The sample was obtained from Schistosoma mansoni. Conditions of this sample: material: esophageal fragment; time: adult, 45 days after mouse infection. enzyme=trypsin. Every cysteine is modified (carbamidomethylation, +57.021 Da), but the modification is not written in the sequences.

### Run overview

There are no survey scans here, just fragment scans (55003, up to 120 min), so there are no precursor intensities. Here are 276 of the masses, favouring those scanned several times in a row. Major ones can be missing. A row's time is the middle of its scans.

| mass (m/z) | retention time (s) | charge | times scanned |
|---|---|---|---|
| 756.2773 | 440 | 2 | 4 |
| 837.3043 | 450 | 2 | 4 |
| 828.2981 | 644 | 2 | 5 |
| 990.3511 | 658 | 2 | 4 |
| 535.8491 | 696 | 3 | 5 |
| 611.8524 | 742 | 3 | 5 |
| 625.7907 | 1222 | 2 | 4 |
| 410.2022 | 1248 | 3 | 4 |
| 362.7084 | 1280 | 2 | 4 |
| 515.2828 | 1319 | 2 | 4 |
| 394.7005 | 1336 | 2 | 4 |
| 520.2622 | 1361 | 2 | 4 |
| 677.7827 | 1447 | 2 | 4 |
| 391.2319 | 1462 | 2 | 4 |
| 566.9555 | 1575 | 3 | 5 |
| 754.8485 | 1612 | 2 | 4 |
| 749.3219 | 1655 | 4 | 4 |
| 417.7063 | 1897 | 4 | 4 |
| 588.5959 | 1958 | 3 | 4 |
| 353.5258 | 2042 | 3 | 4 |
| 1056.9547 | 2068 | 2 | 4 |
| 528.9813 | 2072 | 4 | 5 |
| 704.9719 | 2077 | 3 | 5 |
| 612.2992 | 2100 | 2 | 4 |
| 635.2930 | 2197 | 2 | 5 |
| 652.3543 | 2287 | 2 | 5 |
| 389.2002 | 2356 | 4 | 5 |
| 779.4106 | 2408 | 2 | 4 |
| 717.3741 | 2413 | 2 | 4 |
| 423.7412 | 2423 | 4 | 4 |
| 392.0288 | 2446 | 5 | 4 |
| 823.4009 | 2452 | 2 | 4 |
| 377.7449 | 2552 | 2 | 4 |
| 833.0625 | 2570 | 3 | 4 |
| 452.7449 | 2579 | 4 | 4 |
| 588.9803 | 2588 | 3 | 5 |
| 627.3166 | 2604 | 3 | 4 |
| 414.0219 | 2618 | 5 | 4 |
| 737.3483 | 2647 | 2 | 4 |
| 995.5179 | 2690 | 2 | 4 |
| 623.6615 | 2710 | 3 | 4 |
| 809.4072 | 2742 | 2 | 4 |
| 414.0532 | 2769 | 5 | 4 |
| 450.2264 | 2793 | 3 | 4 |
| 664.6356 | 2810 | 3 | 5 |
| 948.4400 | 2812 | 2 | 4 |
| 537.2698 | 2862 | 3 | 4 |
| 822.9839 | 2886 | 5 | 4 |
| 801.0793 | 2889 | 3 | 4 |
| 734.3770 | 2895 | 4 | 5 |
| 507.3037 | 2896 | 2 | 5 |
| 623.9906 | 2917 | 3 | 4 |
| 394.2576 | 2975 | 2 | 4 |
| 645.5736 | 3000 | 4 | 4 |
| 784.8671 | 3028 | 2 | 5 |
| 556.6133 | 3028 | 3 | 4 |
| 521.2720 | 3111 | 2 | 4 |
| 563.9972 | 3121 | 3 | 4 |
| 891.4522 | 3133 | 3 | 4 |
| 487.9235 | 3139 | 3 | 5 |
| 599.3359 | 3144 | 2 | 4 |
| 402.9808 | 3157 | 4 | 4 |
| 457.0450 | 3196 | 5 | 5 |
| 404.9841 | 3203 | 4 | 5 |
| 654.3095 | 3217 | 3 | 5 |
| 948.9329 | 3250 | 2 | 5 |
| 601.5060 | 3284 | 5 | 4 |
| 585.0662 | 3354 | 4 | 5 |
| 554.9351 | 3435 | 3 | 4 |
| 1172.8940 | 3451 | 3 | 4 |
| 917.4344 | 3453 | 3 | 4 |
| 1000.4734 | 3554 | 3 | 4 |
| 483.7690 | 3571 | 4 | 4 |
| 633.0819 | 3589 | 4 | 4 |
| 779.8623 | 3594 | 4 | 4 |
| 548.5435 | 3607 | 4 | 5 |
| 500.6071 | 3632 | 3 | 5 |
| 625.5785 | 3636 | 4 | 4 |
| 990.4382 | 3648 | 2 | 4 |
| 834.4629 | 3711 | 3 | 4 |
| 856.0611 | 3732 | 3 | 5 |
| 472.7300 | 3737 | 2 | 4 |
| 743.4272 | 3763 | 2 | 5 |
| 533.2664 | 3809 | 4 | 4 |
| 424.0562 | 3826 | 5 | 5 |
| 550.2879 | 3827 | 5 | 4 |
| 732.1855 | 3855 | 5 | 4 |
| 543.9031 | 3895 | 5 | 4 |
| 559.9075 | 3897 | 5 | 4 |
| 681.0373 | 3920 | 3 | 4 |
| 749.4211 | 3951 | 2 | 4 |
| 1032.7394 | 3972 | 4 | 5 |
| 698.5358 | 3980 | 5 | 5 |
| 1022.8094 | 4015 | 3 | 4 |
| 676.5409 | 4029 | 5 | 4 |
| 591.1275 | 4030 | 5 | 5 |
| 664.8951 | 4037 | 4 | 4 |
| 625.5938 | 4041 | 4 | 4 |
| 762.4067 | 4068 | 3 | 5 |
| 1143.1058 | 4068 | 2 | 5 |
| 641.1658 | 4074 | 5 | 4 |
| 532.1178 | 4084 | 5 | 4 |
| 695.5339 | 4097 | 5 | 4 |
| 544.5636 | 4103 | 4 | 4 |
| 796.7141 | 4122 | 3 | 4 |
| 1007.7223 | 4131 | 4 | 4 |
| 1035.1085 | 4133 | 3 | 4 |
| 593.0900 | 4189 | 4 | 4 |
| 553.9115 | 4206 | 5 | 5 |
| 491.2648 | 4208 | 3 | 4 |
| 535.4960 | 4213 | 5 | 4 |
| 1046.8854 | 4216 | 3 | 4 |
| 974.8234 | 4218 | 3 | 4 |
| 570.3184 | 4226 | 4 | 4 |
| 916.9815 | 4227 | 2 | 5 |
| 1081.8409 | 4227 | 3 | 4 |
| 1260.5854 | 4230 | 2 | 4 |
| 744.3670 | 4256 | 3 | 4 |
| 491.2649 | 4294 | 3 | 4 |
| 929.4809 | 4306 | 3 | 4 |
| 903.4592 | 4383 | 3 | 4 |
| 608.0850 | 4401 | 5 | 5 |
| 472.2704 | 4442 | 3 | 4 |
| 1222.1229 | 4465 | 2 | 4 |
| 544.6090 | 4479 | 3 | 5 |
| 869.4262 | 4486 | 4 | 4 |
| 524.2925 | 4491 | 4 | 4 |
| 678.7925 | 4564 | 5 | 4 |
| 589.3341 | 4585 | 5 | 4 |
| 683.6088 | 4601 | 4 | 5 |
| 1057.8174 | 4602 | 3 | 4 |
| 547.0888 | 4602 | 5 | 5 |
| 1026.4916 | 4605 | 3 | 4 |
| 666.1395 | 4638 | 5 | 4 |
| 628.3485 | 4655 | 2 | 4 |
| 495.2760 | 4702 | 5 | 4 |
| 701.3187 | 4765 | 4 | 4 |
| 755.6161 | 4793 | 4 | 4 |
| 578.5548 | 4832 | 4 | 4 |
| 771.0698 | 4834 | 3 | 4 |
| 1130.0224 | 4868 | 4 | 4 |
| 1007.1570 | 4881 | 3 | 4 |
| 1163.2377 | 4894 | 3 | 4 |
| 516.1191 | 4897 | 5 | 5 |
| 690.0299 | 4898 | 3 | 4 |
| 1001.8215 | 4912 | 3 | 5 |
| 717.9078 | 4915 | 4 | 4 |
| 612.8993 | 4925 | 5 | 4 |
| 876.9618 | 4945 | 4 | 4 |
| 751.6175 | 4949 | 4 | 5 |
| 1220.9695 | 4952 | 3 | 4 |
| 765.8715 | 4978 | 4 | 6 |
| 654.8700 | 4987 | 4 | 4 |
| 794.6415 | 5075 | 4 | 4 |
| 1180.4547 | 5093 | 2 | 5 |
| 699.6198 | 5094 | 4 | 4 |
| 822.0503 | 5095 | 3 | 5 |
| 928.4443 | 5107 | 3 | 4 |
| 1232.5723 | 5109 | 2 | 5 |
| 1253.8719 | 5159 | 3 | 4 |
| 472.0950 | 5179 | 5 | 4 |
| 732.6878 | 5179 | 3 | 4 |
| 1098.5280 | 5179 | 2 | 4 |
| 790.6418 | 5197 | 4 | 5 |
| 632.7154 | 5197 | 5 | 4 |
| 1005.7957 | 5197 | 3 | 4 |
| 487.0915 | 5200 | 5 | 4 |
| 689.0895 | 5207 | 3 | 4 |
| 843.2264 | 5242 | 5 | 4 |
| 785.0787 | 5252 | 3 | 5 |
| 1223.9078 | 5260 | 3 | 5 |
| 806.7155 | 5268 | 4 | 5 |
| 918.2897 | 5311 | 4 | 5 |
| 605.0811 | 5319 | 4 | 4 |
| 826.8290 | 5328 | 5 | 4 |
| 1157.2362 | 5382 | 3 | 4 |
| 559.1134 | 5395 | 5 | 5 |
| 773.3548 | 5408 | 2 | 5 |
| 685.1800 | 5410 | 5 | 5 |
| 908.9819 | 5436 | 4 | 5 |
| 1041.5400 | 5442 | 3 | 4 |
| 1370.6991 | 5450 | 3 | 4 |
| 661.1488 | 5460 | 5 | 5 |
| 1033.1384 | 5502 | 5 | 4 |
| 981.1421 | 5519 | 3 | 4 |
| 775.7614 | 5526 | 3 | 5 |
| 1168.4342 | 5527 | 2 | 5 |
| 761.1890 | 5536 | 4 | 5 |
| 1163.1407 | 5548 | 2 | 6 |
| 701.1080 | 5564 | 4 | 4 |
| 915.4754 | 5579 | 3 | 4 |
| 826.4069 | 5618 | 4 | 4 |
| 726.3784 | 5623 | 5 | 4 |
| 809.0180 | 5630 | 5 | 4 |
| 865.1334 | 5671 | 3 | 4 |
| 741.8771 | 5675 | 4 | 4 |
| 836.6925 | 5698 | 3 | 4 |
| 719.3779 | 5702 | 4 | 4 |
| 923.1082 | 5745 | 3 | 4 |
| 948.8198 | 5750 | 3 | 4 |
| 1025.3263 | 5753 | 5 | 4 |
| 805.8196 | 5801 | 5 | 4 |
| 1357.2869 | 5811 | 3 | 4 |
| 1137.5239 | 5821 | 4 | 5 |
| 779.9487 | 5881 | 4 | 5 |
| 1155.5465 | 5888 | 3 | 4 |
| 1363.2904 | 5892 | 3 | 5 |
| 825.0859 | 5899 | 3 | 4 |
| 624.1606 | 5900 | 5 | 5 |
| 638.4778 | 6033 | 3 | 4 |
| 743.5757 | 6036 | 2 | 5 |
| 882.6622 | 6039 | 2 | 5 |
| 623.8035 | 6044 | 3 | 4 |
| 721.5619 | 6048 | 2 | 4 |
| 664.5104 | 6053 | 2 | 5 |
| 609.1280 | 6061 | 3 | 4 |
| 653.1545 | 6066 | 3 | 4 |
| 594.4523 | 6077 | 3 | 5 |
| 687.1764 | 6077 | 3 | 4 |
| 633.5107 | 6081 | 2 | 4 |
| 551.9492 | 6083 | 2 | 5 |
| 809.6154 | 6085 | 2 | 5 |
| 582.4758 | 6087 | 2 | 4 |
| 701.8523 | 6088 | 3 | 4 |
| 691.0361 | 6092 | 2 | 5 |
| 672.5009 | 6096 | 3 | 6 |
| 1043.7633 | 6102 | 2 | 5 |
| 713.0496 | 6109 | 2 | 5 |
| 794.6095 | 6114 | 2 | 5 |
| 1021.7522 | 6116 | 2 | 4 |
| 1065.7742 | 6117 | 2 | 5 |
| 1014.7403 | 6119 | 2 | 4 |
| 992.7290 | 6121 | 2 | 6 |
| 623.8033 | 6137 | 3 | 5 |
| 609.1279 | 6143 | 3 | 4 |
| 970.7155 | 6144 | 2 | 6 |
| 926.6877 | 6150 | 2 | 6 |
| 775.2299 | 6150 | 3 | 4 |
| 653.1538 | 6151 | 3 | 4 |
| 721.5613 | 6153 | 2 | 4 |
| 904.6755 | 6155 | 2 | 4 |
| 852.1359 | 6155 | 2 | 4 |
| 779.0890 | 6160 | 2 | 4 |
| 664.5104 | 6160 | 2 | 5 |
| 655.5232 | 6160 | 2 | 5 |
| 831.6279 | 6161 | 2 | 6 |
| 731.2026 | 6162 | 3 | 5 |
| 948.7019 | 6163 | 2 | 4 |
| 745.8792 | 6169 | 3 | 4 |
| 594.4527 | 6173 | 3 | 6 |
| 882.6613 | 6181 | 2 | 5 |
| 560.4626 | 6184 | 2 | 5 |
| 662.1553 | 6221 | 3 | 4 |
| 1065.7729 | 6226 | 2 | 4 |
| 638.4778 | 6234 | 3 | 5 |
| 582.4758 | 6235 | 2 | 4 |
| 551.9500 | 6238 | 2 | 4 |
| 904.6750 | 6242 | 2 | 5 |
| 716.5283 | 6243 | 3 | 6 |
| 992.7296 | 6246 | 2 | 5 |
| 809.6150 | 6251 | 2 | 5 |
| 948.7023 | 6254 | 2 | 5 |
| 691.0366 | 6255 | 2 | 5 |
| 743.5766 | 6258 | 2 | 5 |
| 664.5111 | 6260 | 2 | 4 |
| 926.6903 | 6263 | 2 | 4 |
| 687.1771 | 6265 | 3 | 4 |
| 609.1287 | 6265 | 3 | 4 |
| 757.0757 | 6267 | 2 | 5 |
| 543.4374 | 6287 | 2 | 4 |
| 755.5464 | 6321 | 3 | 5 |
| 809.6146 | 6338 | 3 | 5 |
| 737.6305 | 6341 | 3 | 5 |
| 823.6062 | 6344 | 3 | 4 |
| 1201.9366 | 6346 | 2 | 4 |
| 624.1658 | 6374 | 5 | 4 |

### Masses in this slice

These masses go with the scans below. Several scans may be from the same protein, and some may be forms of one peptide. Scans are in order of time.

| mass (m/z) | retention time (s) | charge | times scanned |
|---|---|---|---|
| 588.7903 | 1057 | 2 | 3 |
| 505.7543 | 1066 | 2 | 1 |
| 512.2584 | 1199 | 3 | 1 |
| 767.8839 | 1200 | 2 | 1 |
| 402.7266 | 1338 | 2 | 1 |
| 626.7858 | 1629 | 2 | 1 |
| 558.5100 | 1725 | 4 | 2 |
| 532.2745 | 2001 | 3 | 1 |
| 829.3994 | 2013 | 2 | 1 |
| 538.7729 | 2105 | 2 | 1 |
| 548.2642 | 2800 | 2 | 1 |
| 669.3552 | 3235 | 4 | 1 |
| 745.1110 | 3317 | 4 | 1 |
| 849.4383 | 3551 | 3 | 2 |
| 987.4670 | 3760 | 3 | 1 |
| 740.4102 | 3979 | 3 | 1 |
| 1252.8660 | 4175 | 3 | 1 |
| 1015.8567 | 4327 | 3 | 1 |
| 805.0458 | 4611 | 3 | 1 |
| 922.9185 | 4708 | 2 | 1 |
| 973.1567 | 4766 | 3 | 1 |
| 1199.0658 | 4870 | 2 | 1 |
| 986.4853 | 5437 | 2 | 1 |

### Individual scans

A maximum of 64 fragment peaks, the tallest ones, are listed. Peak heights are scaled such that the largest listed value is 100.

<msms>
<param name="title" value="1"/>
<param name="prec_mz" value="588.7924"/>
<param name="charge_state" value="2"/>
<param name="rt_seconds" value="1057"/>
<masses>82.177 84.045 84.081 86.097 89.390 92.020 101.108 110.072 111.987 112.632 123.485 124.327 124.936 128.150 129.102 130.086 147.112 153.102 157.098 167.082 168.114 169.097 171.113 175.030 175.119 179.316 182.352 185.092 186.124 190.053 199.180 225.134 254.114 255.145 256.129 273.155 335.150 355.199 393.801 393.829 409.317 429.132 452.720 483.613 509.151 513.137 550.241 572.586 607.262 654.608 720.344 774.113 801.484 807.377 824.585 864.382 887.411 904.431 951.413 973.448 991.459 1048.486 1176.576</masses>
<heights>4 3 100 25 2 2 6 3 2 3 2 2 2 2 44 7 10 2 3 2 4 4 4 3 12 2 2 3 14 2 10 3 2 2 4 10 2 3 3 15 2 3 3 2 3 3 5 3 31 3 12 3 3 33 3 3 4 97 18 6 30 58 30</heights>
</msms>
What it could be:
* KGSPSLGTNCR 0.99
Protein: Cysteine and histidine-rich domain (Chord)-containing, zinc binding protein, putative (G4LYA2)
Ion assignments:
y1 +R 175.12
y2 +C 335.15
y4 +TN 550.24
y5 +G 607.26
y6 +L 720.34
y7 +S 807.38
y8 +P 904.43
y8^2 452.72
y9 +S 991.46
y10 +G 1048.49
b2 +KG 186.12
b3 +S 273.16
y8-NH3 887.41
y9-H2O 973.45
b2-H2O 168.11
b2-NH3 169.10
b3-H2O 255.15
b3-NH3 256.13
a1 101.11
parent 1176.58
SP-CO internal 157.10
SP-H2O internal 167.08
LG internal 171.11
SP internal 185.09
PSLG internal 355.20
K-NH3 immonium 84.08
L/I immonium 86.10

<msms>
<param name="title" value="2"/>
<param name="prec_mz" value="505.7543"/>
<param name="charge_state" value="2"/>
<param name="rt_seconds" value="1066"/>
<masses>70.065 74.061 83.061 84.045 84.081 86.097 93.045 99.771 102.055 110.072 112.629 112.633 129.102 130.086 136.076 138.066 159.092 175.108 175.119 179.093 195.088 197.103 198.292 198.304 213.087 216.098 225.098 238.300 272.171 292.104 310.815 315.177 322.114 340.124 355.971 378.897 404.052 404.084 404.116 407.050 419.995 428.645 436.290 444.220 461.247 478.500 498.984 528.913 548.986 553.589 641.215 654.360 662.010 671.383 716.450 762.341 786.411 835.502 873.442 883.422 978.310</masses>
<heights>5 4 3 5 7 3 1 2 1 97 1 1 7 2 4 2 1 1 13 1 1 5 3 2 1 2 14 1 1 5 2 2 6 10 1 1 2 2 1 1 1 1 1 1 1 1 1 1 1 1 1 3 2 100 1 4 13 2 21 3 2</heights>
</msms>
What it could be:
* HSDPISQAR 0.99
Protein: Calcium-transporting ATPase (SMA1, Q27779)
Ion assignments:
y1 +R 175.12
y4 +SQA 461.25
y6 +PI 671.38
y7 +D 786.41
y8 +S 873.44
b2 +HS 225.10
b3 +D 340.12
y4-NH3 444.22
y6-NH3 654.36
b3-H2O 322.11
a2 197.10
DP internal 213.09
SQ internal 216.10
P immonium 70.07
Q-NH3 immonium 84.05
L/I immonium 86.10
H immonium 110.07

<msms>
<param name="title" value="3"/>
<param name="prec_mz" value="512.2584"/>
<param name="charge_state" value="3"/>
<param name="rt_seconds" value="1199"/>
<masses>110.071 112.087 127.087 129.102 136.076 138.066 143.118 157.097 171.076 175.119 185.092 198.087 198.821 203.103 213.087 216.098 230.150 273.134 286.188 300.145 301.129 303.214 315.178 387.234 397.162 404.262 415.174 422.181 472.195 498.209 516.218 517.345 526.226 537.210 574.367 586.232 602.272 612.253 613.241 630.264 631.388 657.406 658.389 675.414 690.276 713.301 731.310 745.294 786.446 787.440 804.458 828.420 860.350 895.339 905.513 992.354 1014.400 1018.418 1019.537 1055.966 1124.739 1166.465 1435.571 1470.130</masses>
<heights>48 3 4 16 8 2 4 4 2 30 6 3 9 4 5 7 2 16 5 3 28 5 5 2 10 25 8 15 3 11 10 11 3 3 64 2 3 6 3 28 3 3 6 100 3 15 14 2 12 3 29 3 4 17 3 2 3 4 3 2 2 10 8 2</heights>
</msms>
What it could be:
* HYNTNTETGLTKR 0.99
Protein: Calcium-transporting ATPase (SMA1, Q27779)
Ion assignments:
y1 +R 175.12
y2 +K 303.21
y3 +T 404.26
y4 +L 517.35
y5 +G 574.37
y6 +T 675.41
y7 +E 804.46
y8 +T 905.51
y9 +N 1019.54
b2 +HY 301.13
b3 +N 415.17
b4 +T 516.22
b5 +N 630.26
b6 +T 731.31
b7 +E 860.35
b9 +TG 1018.42
y2-NH3 286.19
y3-NH3 387.23
y6-H2O 657.41
y6-NH3 658.39
y7-H2O 786.45
b3-H2O 397.16
b4-H2O 498.21
b5-H2O 612.25
b5-NH3 613.24
b6-H2O 713.30
b8-H2O^2 472.20
a2 273.13
a5 602.27
NT-H2O internal 198.09
NT internal 216.10
TK internal 230.15
H immonium 110.07
R-NH3 immonium 112.09
Y immonium 136.08
Another precursor seems to contribute: VGPDDRPTCDCSR, 3+, precursor 512.22. Ions: b2 157.10, y3 422.18, y4 537.21, y7 895.34, y9 1166.47, y12 1435.57

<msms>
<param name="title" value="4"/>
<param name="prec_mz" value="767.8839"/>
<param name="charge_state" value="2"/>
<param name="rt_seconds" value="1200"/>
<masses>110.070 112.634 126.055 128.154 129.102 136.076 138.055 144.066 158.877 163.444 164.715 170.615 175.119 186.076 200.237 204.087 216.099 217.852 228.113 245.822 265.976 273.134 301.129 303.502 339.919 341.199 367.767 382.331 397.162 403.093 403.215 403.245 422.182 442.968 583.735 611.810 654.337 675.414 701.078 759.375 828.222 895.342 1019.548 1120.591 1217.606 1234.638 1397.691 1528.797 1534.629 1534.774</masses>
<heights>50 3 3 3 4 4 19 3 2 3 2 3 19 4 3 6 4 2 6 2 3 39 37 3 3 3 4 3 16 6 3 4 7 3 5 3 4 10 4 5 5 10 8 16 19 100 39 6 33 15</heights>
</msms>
The same neutral mass as scan 3, at another charge and at about the same time. Shared peaks include scan 3's b2, y1, y6 and y9.
What it could be:
* HYNTNTETGLTKR 0.99
Protein: Calcium-transporting ATPase (SMA1, Q27779)
Ion assignments:
y1 +R 175.12
y6 675.41
y9 +NTE 1019.55
y10 +T 1120.59
y11 +N 1234.64
y12 +Y 1397.69
b2 +HY 301.13
y11-NH3 1217.61
b3-H2O 397.16
a2 273.13
parent-NH3^2 759.38
NT internal 216.10
H immonium 110.07
Y immonium 136.08

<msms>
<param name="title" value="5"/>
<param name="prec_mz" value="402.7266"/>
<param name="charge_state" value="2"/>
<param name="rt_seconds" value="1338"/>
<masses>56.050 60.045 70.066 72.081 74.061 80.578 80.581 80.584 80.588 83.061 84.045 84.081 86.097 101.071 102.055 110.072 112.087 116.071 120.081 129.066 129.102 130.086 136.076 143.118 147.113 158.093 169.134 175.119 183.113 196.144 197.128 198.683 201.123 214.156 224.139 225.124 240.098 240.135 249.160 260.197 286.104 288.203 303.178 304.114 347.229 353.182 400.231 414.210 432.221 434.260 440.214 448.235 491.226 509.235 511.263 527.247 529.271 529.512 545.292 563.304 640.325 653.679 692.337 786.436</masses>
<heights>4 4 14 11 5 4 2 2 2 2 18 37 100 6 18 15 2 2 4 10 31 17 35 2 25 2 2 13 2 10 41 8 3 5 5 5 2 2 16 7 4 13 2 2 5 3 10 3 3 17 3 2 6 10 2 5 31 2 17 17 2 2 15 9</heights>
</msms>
What it could be:
* QIESSLK 0.99
Protein: Calcium-transporting ATPase (SMA1, Q27779)
Ion assignments:
y1 +K 147.11
y2 +L 260.20
y3 +S 347.23
y4 +S 434.26
y5 +E 563.30
y1-H2O 129.10
y1-NH3 130.09
y5-H2O 545.29
b2-H2O 224.14
b2-NH3 225.12
b3-H2O 353.18
b4-H2O 440.21
b5-H2O 527.25
b6-H2O 640.33
a1 101.07
a2 214.16
ESS-H2O internal 286.10
ESS internal 304.11
S immonium 60.05
E-H2O immonium 84.05
K-NH3 immonium 84.08
L/I immonium 86.10
E immonium 102.06

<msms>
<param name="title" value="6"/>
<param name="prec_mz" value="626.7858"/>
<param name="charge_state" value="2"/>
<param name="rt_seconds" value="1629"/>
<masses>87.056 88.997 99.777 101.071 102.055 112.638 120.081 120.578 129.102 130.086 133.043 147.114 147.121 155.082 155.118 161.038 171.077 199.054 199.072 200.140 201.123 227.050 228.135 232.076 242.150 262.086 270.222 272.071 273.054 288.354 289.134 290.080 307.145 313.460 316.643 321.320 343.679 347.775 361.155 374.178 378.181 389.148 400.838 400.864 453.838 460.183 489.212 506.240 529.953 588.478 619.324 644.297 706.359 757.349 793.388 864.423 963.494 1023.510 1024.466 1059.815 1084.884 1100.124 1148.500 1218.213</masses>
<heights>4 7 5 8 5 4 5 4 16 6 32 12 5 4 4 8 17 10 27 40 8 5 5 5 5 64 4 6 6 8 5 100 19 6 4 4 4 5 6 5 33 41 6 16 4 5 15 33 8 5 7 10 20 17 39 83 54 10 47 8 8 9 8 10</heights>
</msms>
What it could be:
* CEVASSIQACK 0.99
Protein: Calcium-transporting ATPase (SMA1, Q27779)
Ion assignments:
y1 +K 147.11
y2 +C 307.15
y3 +A 378.18
y4 +Q 506.24
y5 +I 619.32
y6 +S 706.36
y7 +S 793.39
y8 +A 864.42
y9 +V 963.49
b2 +CE 290.08
b3 +V 389.15
b4 +A 460.18
y1-H2O 129.10
y1-NH3 130.09
y2-H2O 289.13
y4-NH3 489.21
b2-H2O 272.07
a1 133.04
a2 262.09
a3 361.16
SI internal 201.12
AC internal 232.08
IQ internal 242.15
Q immonium 101.07
E immonium 102.06

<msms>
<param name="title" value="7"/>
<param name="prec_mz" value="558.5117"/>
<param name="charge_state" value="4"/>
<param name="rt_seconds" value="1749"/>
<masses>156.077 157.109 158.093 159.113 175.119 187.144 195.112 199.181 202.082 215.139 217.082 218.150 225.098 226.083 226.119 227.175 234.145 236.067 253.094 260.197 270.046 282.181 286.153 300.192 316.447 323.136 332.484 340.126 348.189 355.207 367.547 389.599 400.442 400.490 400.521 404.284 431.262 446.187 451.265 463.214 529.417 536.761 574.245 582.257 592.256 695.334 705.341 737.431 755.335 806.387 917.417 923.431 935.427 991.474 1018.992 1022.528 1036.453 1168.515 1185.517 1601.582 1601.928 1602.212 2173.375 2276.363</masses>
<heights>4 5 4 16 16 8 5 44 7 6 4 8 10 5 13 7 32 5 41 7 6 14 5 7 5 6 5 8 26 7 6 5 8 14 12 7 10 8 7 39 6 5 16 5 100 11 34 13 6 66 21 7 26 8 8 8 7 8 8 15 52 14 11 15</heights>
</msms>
What it could be:
* LLDHSEMNNNKETIEDNSK 0.99
Protein: Cysteine and histidine-rich domain (Chord)-containing, zinc binding protein, putative (G4LYA2)
Ion assignments:
y2 +SK 234.15
y3 +N 348.19
y4 +D 463.21
y5 +E 592.26
y6 +I 705.34
y7 +T 806.39
y8 +E 935.43
b2 +LL 227.18
b6 695.33
b10 1168.52
y4-NH3 446.19
y5-H2O 574.25
y8-H2O 917.42
b9-H2O 1036.45
b13-NH3^2 755.34
a2 199.18
TI-CO internal 187.14
NS internal 202.08
TI internal 215.14
SE internal 217.08
HS internal 225.10
DH internal 253.09
DHS internal 340.13

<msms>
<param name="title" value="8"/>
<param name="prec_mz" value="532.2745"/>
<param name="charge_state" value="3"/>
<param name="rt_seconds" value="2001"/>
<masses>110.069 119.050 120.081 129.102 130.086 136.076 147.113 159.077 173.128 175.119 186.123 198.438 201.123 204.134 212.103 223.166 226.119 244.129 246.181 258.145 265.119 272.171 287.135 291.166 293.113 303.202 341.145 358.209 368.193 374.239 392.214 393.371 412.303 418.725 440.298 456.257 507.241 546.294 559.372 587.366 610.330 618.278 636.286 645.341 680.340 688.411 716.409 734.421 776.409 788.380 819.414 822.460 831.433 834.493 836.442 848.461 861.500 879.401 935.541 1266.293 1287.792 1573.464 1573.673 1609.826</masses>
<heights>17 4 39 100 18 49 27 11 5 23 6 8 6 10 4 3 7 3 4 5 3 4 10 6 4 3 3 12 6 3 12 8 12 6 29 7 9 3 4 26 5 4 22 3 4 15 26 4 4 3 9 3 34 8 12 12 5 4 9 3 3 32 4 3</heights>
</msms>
What it could be:
* RIGLFEDKEDTSGK 0.99
Protein: Calcium-transporting ATPase (SMA1, Q27779)
Ion assignments:
y1 +K 147.11
y2 +G 204.13
y3 +S 291.17
y4 +T 392.21
y5 +D 507.24
y6 +E 636.29
y8 +DK 879.40
b4 440.30
b5 +F 587.37
b6 +E 716.41
b7 +D 831.43
y1-H2O 129.10
y1-NH3 130.09
y2-H2O 186.12
y6-H2O 618.28
a4 412.30
a5 559.37
a6 688.41
F immonium 120.08

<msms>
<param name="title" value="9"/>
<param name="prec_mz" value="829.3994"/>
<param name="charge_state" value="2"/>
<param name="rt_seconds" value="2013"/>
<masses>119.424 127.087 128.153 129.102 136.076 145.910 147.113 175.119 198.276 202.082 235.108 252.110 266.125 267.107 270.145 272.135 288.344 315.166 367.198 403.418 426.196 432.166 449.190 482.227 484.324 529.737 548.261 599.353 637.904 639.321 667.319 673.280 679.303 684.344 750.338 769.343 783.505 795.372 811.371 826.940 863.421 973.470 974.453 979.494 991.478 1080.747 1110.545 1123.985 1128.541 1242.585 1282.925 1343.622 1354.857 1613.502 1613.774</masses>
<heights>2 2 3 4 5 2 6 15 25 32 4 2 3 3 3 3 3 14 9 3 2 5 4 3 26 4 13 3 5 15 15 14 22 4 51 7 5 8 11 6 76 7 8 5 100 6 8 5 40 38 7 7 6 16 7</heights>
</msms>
What it could be:
* SNLTNHQLAMVCNR 0.99
Protein: Calcium-transporting ATPase (SMA1, Q27779)
Ion assignments:
y1 +R 175.12
y3 +CN 449.19
y4 +V 548.26
y5 +M 679.30
y6 +A 750.34
y7 +L 863.42
y8 +Q 991.48
y9 +H 1128.54
y10 +N 1242.59
y11 +T 1343.62
b2 +SN 202.08
b3 +L 315.17
b6 +TNH 667.32
b7 +Q 795.37
b9 +LA 979.49
b10 +M 1110.55
y2-NH3 272.14
y3-NH3 432.17
y8-NH3 974.45
a6 639.32
NH internal 252.11
HQ internal 266.13

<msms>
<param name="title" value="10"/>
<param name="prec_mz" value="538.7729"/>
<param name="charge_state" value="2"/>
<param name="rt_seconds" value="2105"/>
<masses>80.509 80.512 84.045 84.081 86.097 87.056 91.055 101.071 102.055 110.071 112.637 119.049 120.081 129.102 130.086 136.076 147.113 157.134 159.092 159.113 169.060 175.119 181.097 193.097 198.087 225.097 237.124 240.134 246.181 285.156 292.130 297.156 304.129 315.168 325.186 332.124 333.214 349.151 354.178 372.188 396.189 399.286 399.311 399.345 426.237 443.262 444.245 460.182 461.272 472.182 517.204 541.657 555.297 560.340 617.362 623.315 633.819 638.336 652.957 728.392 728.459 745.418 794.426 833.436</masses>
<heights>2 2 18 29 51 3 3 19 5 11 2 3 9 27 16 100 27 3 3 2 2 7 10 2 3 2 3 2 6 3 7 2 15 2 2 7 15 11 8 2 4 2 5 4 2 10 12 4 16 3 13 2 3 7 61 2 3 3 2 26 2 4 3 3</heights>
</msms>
What it could be:
* (-17.03)-QGYQGVQSVK 0.99
Protein: Calcium-transporting ATPase (SMA1, Q27779)
Ion assignments:
y1 +K 147.11
y2 +V 246.18
y3 +S 333.21
y4 +Q 461.27
y5 +V 560.34
y6 +G 617.36
y7 +Q 745.42
b2 +(-17.03)-QG 169.06
b3 +Y 332.12
b4 +Q 460.18
b5 +G 517.20
y1-H2O 129.10
y1-NH3 130.09
y4-H2O 443.26
y4-NH3 444.25
y7-NH3 728.39
a1 84.05
a3 304.13
QGV internal 285.16
YQ internal 292.13
VQS-H2O internal 297.16
VQS internal 315.17
GYQ internal 349.15
GVQS internal 372.19
K-NH3 immonium 84.08
Q immonium 101.07
Y immonium 136.08

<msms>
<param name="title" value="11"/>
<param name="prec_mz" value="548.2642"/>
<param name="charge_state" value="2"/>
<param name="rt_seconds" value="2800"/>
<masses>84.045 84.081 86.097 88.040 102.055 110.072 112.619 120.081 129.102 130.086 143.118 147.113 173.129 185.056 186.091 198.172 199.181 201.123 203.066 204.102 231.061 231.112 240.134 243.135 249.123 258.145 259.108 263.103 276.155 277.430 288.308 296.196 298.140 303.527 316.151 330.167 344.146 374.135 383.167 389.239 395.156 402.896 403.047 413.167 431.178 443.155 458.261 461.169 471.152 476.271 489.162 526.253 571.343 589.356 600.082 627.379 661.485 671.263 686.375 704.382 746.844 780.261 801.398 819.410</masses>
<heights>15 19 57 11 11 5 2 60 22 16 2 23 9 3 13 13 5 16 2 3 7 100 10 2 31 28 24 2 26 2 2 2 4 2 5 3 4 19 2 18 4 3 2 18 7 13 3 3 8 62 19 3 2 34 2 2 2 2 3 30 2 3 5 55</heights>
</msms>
What it could be:
* EFDDLSLEK 0.99
Protein: Calcium-transporting ATPase (SMA1, Q27779)
Ion assignments:
y1 +K 147.11
y2 +E 276.16
y3 +L 389.24
y4 +S 476.27
y5 +L 589.36
y6 +D 704.38
y7 +D 819.41
y1-H2O 129.10
y1-NH3 130.09
y2-H2O 258.15
y4-H2O 458.26
y5-H2O 571.34
y6-H2O 686.38
y7-H2O 801.40
b2-H2O 259.11
b3-H2O 374.14
b4-H2O 489.16
a1 102.06
a2 249.12
LS-CO internal 173.13
LS internal 201.12
DD-CO internal 203.07
DD internal 231.06
LE internal 243.14
FD internal 263.10
DLS-H2O internal 298.14
DLS internal 316.15
SLE internal 330.17
DDL internal 344.15
DDLS internal 431.18
E-H2O immonium 84.05
K-NH3 immonium 84.08
L/I immonium 86.10
D immonium 88.04
F immonium 120.08

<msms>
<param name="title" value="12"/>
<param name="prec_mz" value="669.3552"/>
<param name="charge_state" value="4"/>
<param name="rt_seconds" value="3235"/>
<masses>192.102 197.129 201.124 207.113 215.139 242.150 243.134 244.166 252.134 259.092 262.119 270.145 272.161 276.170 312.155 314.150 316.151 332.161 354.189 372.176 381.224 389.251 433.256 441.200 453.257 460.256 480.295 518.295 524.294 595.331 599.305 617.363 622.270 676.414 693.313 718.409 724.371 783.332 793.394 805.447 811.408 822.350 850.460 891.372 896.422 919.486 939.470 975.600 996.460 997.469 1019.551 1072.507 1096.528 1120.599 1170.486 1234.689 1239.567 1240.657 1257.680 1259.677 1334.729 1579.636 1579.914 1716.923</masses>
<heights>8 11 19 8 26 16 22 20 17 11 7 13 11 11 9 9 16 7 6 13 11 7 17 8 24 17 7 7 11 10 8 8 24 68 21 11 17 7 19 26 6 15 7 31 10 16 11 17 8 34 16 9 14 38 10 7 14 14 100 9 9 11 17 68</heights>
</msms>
What it could be:
* SALEELSLDPSFKPLQNSTVENKK 0.90
Protein: Cysteine and histidine-rich domain (Chord)-containing, zinc binding protein, putative (G4LYA2)
Ion assignments:
y3 +NKK 389.25
y4 +E 518.30
y5 +V 617.36
y6 +T 718.41
y7 +S 805.45
y8 +N 919.49
y11 +PLQ 1257.68
y15 1716.92
b3 +SAL 272.16
y11-NH3 1240.66
y15-NH3^2 850.46
a3 244.17
PSF-H2O internal 314.15
SLD internal 316.15
PSF internal 332.16
LEE internal 372.18
PSFK internal 460.26

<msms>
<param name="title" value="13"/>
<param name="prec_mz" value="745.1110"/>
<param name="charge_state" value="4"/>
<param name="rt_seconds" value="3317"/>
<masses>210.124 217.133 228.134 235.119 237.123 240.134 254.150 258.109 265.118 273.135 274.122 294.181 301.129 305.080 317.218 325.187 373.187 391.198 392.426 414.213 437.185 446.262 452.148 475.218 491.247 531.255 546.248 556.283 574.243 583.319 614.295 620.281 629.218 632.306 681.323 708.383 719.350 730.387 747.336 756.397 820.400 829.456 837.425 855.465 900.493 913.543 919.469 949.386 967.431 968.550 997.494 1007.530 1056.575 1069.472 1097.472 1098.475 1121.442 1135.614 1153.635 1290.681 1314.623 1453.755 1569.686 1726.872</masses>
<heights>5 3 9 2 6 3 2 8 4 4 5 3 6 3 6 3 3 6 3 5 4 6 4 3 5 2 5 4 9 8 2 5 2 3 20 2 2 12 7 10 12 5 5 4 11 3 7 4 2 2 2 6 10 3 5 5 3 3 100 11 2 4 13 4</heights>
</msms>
What it could be:
* QVYTGTDSDNGLCLYHPGVAVFHEGLK 0.99
Protein: Cysteine and histidine-rich domain (Chord)-containing, zinc binding protein, putative (G4LYA2)
Ion assignments:
y3 +GLK 317.22
y4 +E 446.26
y5 +H 583.32
y6 +F 730.39
y7 +V 829.46
y8 +A 900.49
y10 +GV 1056.58
y11 +P 1153.64
y13 +YH 1453.76
y15 +CL 1726.87
b2 +QV 228.13
b3 +Y 391.20
y18-NH3^2 997.49
b2-H2O 210.12
b3-H2O 373.19
b4-NH3 475.22
b5-H2O 531.26
b6-H2O 632.31
b7-H2O 747.34
b9-H2O 949.39
b11-NH3 1121.44
HP internal 235.12
YT-CO internal 237.12
PGV internal 254.15
YT internal 265.12
YH-CO internal 273.14
LC internal 274.12
YH internal 301.13
PGVA internal 325.19
LYH internal 414.21
CLY internal 437.19
CLYH internal 574.24

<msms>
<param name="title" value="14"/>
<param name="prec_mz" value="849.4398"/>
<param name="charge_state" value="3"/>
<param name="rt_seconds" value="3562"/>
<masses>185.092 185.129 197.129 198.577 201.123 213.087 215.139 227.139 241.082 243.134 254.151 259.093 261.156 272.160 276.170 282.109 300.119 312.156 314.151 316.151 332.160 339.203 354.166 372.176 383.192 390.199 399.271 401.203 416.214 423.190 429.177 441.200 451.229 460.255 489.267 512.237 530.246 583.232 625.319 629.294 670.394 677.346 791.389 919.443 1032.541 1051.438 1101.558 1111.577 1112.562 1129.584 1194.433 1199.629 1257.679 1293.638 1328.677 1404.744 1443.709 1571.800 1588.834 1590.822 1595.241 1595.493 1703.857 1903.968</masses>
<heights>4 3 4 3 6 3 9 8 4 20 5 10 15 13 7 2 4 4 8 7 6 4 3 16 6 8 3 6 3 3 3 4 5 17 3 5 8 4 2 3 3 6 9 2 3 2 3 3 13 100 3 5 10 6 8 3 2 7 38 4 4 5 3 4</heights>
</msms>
Against scan 12, this peptide measures about 128.09 Da lighter. The peaks in common include scan 12's b3. Shifted by that mass: that scan's y3 to 261.16 (y2 here), y4 to 390.20 (y3 here), y5 to 489.27 (y4 here), y7 to 677.35 (y6 here), y8 to 791.39 (y7 here).
What it could be:
* SALEELSLDPSFKPLQNSTVENK 0.98
Protein: Cysteine and histidine-rich domain (Chord)-containing, zinc binding protein, putative (G4LYA2)
Ion assignments:
y2 +NK 261.16
y3 +E 390.20
y4 +V 489.27
y6 +ST 677.35
y7 +N 791.39
y8 +Q 919.44
y9 +L 1032.54
y10 +P 1129.58
y11 +K 1257.68
y12 +F 1404.74
y14 +PS 1588.83
y15 +D 1703.86
y17 +SL 1903.97
b3 +SAL 272.16
b4 +E 401.20
b5 +E 530.25
y10-H2O 1111.58
y10-NH3 1112.56
y14-NH3 1571.80
b3-H2O 254.15
b4-H2O 383.19
b5-H2O 512.24
b6-H2O 625.32
PS internal 185.09
AL internal 185.13
LS internal 201.12
DP internal 213.09
LE-CO internal 215.14
EE-H2O internal 241.08
LE internal 243.13
EE internal 259.09
FK internal 276.17
DPS-H2O internal 282.11
DPS internal 300.12
PSF-H2O internal 314.15
SLD internal 316.15
PSF internal 332.16
PLQ internal 339.20
LEE-H2O internal 354.17
LEE internal 372.18
PSFK internal 460.26
PSFKPL internal 670.39

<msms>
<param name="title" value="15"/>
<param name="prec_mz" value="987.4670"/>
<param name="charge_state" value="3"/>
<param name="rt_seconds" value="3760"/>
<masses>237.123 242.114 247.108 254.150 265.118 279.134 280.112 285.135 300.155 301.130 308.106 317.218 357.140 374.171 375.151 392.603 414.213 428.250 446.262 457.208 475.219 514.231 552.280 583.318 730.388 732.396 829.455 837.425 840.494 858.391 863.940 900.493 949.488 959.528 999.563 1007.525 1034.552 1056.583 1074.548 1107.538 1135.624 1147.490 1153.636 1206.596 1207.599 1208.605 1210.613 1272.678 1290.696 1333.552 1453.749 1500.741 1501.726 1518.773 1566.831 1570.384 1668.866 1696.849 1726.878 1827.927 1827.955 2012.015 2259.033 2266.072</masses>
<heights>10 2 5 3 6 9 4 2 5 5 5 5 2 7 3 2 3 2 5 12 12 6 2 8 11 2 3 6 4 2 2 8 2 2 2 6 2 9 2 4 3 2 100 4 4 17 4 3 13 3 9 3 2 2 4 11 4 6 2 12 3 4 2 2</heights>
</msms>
Relative to scan 13, the neutral mass is about 17.04 Da lighter. The peaks in common include that scan's y5, y6, y7, y8, y10, y11, y13 and y15. Moved by the same mass: scan 13's b3 to 374.17.
What it could be:
* (-17.03)-QVYTGTDSDNGLCLYHPGVAVFHEGLK 0.99
Protein: Cysteine and histidine-rich domain (Chord)-containing, zinc binding protein, putative (G4LYA2)
Ion assignments:
y3 +GLK 317.22
y4 +E 446.26
y5 +H 583.32
y6 +F 730.39
y7 +V 829.46
y8 +A 900.49
y9 +V 999.56
y10 +G 1056.58
y11 +P 1153.64
y12 +H 1290.70
y13 +Y 1453.75
y14 +L 1566.83
y15 +C 1726.88
y15^2 863.94
b3 +(-17.03)-QVY 374.17
b4 +T 475.22
y4-H2O 428.25
y11-H2O 1135.62
y12-H2O 1272.68
b3-NH3 357.14
b4-H2O 457.21
b5-H2O 514.23
YT-CO internal 237.12
YT-H2O internal 247.11
PGV internal 254.15
YT internal 265.12
FH internal 285.14
EGL internal 300.16
YH internal 301.13
TGTD internal 375.15
LYH internal 414.21

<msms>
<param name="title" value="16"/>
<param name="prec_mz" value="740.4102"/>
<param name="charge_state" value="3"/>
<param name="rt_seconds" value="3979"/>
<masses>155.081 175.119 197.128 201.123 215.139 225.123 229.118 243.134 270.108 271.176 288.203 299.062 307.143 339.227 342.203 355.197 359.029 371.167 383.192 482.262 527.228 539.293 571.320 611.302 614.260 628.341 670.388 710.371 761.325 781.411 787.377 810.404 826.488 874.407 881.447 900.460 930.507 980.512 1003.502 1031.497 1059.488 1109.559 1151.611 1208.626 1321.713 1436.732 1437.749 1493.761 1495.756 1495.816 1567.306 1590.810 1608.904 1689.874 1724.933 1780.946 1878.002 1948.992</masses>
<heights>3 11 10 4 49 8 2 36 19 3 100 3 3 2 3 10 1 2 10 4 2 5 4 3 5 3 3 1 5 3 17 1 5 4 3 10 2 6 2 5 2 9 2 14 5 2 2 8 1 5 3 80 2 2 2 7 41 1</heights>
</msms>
What it could be:
* ELVPGDIVEVAVGDRVPADIR 0.90
Protein: Calcium-transporting ATPase (SMA1, Q27779)
Ion assignments:
y1 +R 175.12
y2 +I 288.20
y5 +PAD 571.32
y6 +V 670.39
y7 +R 826.49
y14 1495.82
y15 +I 1608.90
y17 +GD 1780.95
y18 +P 1878.00
b2 +EL 243.13
b3 +V 342.20
b6 +PGD 611.30
y2-NH3 271.18
y11-NH3 1151.61
y18-H2O^2 930.51
b2-H2O 225.12
a2 215.14
PG internal 155.08
VP internal 197.13
DI-CO internal 201.12
DI internal 229.12
PGD internal 270.11
PGDI internal 383.19
PGDIV internal 482.26
Another precursor seems to contribute: VRGEVMDLMQGQLFSGYCK, 3+, precursor 740.02. Ions: y2 307.14, y4 527.23, y5 614.26, y6 761.33, b7 787.38, y7 874.41, b8 900.46, b9 1031.50, y9 1059.49

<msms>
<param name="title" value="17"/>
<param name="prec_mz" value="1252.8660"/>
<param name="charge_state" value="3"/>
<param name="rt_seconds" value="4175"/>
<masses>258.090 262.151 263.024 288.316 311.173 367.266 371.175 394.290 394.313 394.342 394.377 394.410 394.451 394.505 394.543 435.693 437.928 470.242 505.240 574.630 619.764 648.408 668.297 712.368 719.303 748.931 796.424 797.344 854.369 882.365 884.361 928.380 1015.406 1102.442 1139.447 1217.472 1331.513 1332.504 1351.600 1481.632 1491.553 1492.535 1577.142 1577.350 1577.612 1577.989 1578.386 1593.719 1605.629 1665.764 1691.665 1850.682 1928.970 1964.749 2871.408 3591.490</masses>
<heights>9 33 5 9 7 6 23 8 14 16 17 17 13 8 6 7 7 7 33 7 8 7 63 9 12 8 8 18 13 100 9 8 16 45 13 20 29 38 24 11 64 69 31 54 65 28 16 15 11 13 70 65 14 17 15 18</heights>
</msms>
What it could be:
* KVDCSEYPCLVELAQICSLCNDSSMEYNESR 0.99
Protein: Calcium-transporting ATPase (SMA1, Q27779)
Ion assignments:
y2 +SR 262.15
y4 +NE 505.24
y5 +Y 668.30
y6 +E 797.34
y7 +M 928.38
y8 +S 1015.41
y9 +S 1102.44
y10 +D 1217.47
y11 +N 1331.51
y12 +C 1491.55
y14 +SL 1691.67
y16 +IC 1964.75
b6 719.30
b7 +Y 882.37
b9 +PC 1139.45
b11 +LV 1351.60
b13 +EL 1593.72
a7 854.37
PC internal 258.09
PCL internal 371.18
PCLV internal 470.24
PCLVEL internal 712.37

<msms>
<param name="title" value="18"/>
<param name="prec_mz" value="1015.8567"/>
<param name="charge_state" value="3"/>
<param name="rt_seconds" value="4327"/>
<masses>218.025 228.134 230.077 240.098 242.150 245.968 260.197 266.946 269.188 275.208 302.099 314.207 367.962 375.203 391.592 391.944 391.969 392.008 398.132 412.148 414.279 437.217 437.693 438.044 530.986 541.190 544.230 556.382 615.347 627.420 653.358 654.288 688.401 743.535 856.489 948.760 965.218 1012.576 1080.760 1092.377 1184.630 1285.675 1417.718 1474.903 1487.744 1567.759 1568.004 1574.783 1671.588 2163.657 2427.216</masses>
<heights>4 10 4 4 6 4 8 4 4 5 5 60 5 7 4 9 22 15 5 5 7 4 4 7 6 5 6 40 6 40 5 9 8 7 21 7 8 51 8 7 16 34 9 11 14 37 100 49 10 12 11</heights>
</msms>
What it could be:
* SLIVQFLQQDGEISAMTGDGVNDAPALKK 0.90
Protein: Calcium-transporting ATPase (SMA1, Q27779)
Ion assignments:
y2 +KK 275.21
y5 +PAL 556.38
y6 +A 627.42
y8 +ND 856.49
y10 +GV 1012.58
y12 +GD 1184.63
y13 +T 1285.68
y15 +AM 1487.74
y16 +S 1574.78
b3 +SLI 314.21
b6 +VQF 688.40
VQ internal 228.13
ND internal 230.08
LQ internal 242.15
DGE internal 302.10
VQF internal 375.20

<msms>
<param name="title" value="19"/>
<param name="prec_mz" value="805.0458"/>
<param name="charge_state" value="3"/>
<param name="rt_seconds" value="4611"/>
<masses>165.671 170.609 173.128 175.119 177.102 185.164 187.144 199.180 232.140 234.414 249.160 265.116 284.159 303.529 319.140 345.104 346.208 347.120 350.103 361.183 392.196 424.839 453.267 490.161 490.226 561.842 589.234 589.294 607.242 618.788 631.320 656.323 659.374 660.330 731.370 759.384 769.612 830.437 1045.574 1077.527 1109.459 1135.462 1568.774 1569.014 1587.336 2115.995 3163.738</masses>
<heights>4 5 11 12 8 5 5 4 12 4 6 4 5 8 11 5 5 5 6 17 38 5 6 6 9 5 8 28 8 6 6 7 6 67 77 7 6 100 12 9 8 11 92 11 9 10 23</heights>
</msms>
What it could be:
* SASDM(+15.99)VLADDNFSTIVAAVEEGR 0.90
Protein: Calcium-transporting ATPase (SMA1, Q27779)
Ion assignments:
y1 +R 175.12
y2 +G 232.14
y3 +E 361.18
y4 +E 490.23
y5 +V 589.29
y6 +A 660.33
y7 +A 731.37
y8 +V 830.44
b6 607.24
b11 1135.46
y12-NH3^2 631.32
b5-H2O 490.16
b6-H2O 589.23
b7-CH4SO 656.32
DDN internal 345.10
SDM(+15.99) internal 350.10

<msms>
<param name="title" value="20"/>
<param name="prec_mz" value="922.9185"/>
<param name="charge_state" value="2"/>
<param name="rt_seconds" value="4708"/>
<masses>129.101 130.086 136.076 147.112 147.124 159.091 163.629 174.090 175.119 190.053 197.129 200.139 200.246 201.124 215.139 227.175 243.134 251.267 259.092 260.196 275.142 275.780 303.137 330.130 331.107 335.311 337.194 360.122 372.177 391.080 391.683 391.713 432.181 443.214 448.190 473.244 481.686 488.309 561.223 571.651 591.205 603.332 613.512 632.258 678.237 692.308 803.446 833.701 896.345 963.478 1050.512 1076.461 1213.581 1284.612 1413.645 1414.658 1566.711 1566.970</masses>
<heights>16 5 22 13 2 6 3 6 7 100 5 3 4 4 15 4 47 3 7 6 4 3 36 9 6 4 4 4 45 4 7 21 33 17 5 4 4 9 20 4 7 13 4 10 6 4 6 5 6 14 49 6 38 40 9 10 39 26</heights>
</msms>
What it could be:
* (+42.01)-M(+15.99)LEEAYSCTVDDILK 0.99
Protein: Calcium-transporting ATPase (SMA1, Q27779)
Ion assignments:
y1 +K 147.11
y2 +L 260.20
y4 +DI 488.31
y5 +D 603.33
y7 +TV 803.45
y8 +C 963.48
y9 +S 1050.51
y10 +Y 1213.58
y11 +A 1284.61
y12 +E 1413.65
b1 +(+42.01)-M(+15.99) 190.05
b2 +L 303.14
b3 +E 432.18
b4 +E 561.22
b5 +A 632.26
y1-H2O 129.10
y1-NH3 130.09
y8-H2O^2 473.24
a2 275.14
TV internal 201.12
LE-CO internal 215.14
IL internal 227.18
LE internal 243.13
EE internal 259.09
EEA internal 330.13
LEE internal 372.18
LEEA internal 443.21
Y immonium 136.08
y12 isotope 1414.66

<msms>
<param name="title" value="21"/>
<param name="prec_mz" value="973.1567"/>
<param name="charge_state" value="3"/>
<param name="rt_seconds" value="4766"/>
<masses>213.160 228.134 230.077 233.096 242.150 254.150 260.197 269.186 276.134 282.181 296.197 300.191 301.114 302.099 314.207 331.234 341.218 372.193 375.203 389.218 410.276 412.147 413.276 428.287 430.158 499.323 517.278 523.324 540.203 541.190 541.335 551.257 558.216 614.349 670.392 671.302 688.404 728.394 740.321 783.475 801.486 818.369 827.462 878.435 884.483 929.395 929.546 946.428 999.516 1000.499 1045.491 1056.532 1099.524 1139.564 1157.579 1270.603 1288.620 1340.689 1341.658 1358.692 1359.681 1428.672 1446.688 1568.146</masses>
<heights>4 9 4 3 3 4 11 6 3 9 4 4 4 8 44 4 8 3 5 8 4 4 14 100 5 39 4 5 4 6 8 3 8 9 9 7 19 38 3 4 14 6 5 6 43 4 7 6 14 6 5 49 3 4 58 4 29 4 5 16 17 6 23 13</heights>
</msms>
Relative to scan 18, this peptide measures about 128.10 Da lighter. The peaks in common include scan 18's b3 and b6. Shifted by that mass: scan 18's y5 to 428.29 (y4 here), y6 to 499.32 (y5 here), y8 to 728.39 (y7 here), y10 to 884.48 (y9 here), y12 to 1056.53 (y11 here).
What it could be:
* SLIVQFLQQDGEISAMTGDGVNDAPALK 0.99
Protein: Calcium-transporting ATPase (SMA1, Q27779)
Ion assignments:
y2 +LK 260.20
y3 +A 331.23
y4 +P 428.29
y5 +A 499.32
y6 +D 614.35
y7 +N 728.39
y8 +V 827.46
y9 +G 884.48
y10 +D 999.52
y11 +G 1056.53
y12 +T 1157.58
y13 +M 1288.62
y15 +SA 1446.69
b3 +SLI 314.21
b4 +V 413.28
b5 +Q 541.34
b6 +F 688.40
b7 +L 801.49
b8 +Q 929.55
b12 1358.69
y4-H2O 410.28
y12-H2O 1139.56
y13-H2O 1270.60
y15-H2O 1428.67
b3-H2O 296.20
b5-H2O 523.32
b6-H2O 670.39
b7-H2O 783.48
b12-H2O 1340.69
b12-NH3 1341.66
IV internal 213.16
VQ internal 228.13
ND internal 230.08
MT internal 233.10
LQ internal 242.15
QF internal 276.13
PAL internal 282.18
QDG internal 301.11
DGE internal 302.10
IVQ internal 341.22
VQF internal 375.20
QFL internal 389.22
QDGE internal 430.16
QFLQ internal 517.28

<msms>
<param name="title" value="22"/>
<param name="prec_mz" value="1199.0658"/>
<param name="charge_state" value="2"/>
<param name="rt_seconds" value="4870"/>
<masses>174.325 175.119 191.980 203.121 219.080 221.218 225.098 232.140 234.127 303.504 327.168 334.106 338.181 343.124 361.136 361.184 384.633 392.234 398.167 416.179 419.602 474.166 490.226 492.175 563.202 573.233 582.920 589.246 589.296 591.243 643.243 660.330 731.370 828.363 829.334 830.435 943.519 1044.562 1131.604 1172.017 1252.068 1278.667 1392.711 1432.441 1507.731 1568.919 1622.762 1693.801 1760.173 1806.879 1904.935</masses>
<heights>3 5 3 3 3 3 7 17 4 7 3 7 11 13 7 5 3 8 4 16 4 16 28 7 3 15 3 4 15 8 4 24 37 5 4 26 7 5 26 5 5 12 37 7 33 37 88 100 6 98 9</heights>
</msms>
Against scan 19, the neutral mass is about 16.00 Da lighter. Recurring here: scan 19's y1, y2, y3, y4, y5, y6, y7 and y8. Shifted by that mass: scan 19's b6 to 591.24.
What it could be:
* SASDMVLADDNFSTIVAAVEEGR 0.99
Protein: Calcium-transporting ATPase (SMA1, Q27779)
Ion assignments:
y1 +R 175.12
y2 +G 232.14
y3 +E 361.18
y4 +E 490.23
y5 +V 589.30
y6 +A 660.33
y7 +A 731.37
y8 +V 830.44
y9 +I 943.52
y10 +T 1044.56
y11 +S 1131.60
y12 +F 1278.67
y13 +N 1392.71
y14 +D 1507.73
y15 +D 1622.76
y16 +A 1693.80
y17 +L 1806.88
b4 361.14
b5 +M 492.18
b6 +V 591.24
b4-H2O 343.12
b5-H2O 474.17
b6-H2O 573.23
SDM internal 334.11

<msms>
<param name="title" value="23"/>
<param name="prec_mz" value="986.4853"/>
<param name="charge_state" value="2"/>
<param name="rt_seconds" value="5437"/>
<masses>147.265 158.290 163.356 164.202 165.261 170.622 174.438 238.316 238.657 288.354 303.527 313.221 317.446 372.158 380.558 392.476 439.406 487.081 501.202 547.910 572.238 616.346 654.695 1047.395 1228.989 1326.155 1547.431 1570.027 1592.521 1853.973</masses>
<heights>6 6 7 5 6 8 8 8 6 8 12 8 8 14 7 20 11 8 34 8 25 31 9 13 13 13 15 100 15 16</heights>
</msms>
What it could be: no reliable match

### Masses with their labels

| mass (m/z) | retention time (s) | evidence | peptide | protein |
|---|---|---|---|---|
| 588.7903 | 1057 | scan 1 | KGSPSLGTNCR | Cysteine and histidine-rich domain (Chord)-containing, zinc binding protein, putative (G4LYA2) |
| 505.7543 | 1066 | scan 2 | HSDPISQAR | SMA1 |
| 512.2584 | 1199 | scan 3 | HYNTNTETGLTKR | SMA1 |
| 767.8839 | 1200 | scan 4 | HYNTNTETGLTKR | SMA1 |
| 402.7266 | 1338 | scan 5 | QIESSLK | SMA1 |
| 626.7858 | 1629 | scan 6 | CEVASSIQACK | SMA1 |
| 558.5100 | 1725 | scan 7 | LLDHSEMNNNKETIEDNSK | Cysteine and histidine-rich domain (Chord)-containing, zinc binding protein, putative (G4LYA2) |
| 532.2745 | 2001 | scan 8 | RIGLFEDKEDTSGK | SMA1 |
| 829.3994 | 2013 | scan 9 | SNLTNHQLAMVCNR | SMA1 |
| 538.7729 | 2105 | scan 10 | (-17.03)-QGYQGVQSVK | SMA1 |
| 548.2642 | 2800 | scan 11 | EFDDLSLEK | SMA1 |
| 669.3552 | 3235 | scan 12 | SALEELSLDPSFKPLQNSTVENKK | Cysteine and histidine-rich domain (Chord)-containing, zinc binding protein, putative (G4LYA2) |
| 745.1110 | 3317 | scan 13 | QVYTGTDSDNGLCLYHPGVAVFHEGLK | Cysteine and histidine-rich domain (Chord)-containing, zinc binding protein, putative (G4LYA2) |
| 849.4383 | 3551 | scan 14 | SALEELSLDPSFKPLQNSTVENK | Cysteine and histidine-rich domain (Chord)-containing, zinc binding protein, putative (G4LYA2) |
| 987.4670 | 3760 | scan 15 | (-17.03)-QVYTGTDSDNGLCLYHPGVAVFHEGLK | Cysteine and histidine-rich domain (Chord)-containing, zinc binding protein, putative (G4LYA2) |
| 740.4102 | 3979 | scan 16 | ELVPGDIVEVAVGDRVPADIR | SMA1 |
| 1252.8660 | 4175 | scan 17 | KVDCSEYPCLVELAQICSLCNDSSMEYNESR | SMA1 |
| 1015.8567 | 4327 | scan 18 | SLIVQFLQQDGEISAMTGDGVNDAPALKK | SMA1 |
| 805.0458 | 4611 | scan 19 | SASDM(+15.99)VLADDNFSTIVAAVEEGR | SMA1 |
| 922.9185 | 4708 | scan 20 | (+42.01)-M(+15.99)LEEAYSCTVDDILK | SMA1 |
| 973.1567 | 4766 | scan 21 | SLIVQFLQQDGEISAMTGDGVNDAPALK | SMA1 |
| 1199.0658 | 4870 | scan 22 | SASDMVLADDNFSTIVAAVEEGR | SMA1 |
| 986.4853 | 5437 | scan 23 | unlabelled | - |

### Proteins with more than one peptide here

- Scans 1, 7, 12, 13, 14 and 15: 5 peptides of Cysteine and histidine-rich domain (Chord)-containing, zinc binding protein, putative (G4LYA2). These scans cover residues 122-155, 161-187 and 325-343 of its 343 residues.
- Scans 2, 3, 4, 5, 6, 8, 9, 10, 11, 16, 17, 18, 19, 20, 21 and 22: 14 peptides of Calcium-transporting ATPase (SMA1, Q27779). These scans cover residues 1-35, 133-142, 145-165, 191-199, 406-436, 465-478, 607-617, 640-653, 659-667, 687-715 and 731-753 of its 1022 residues.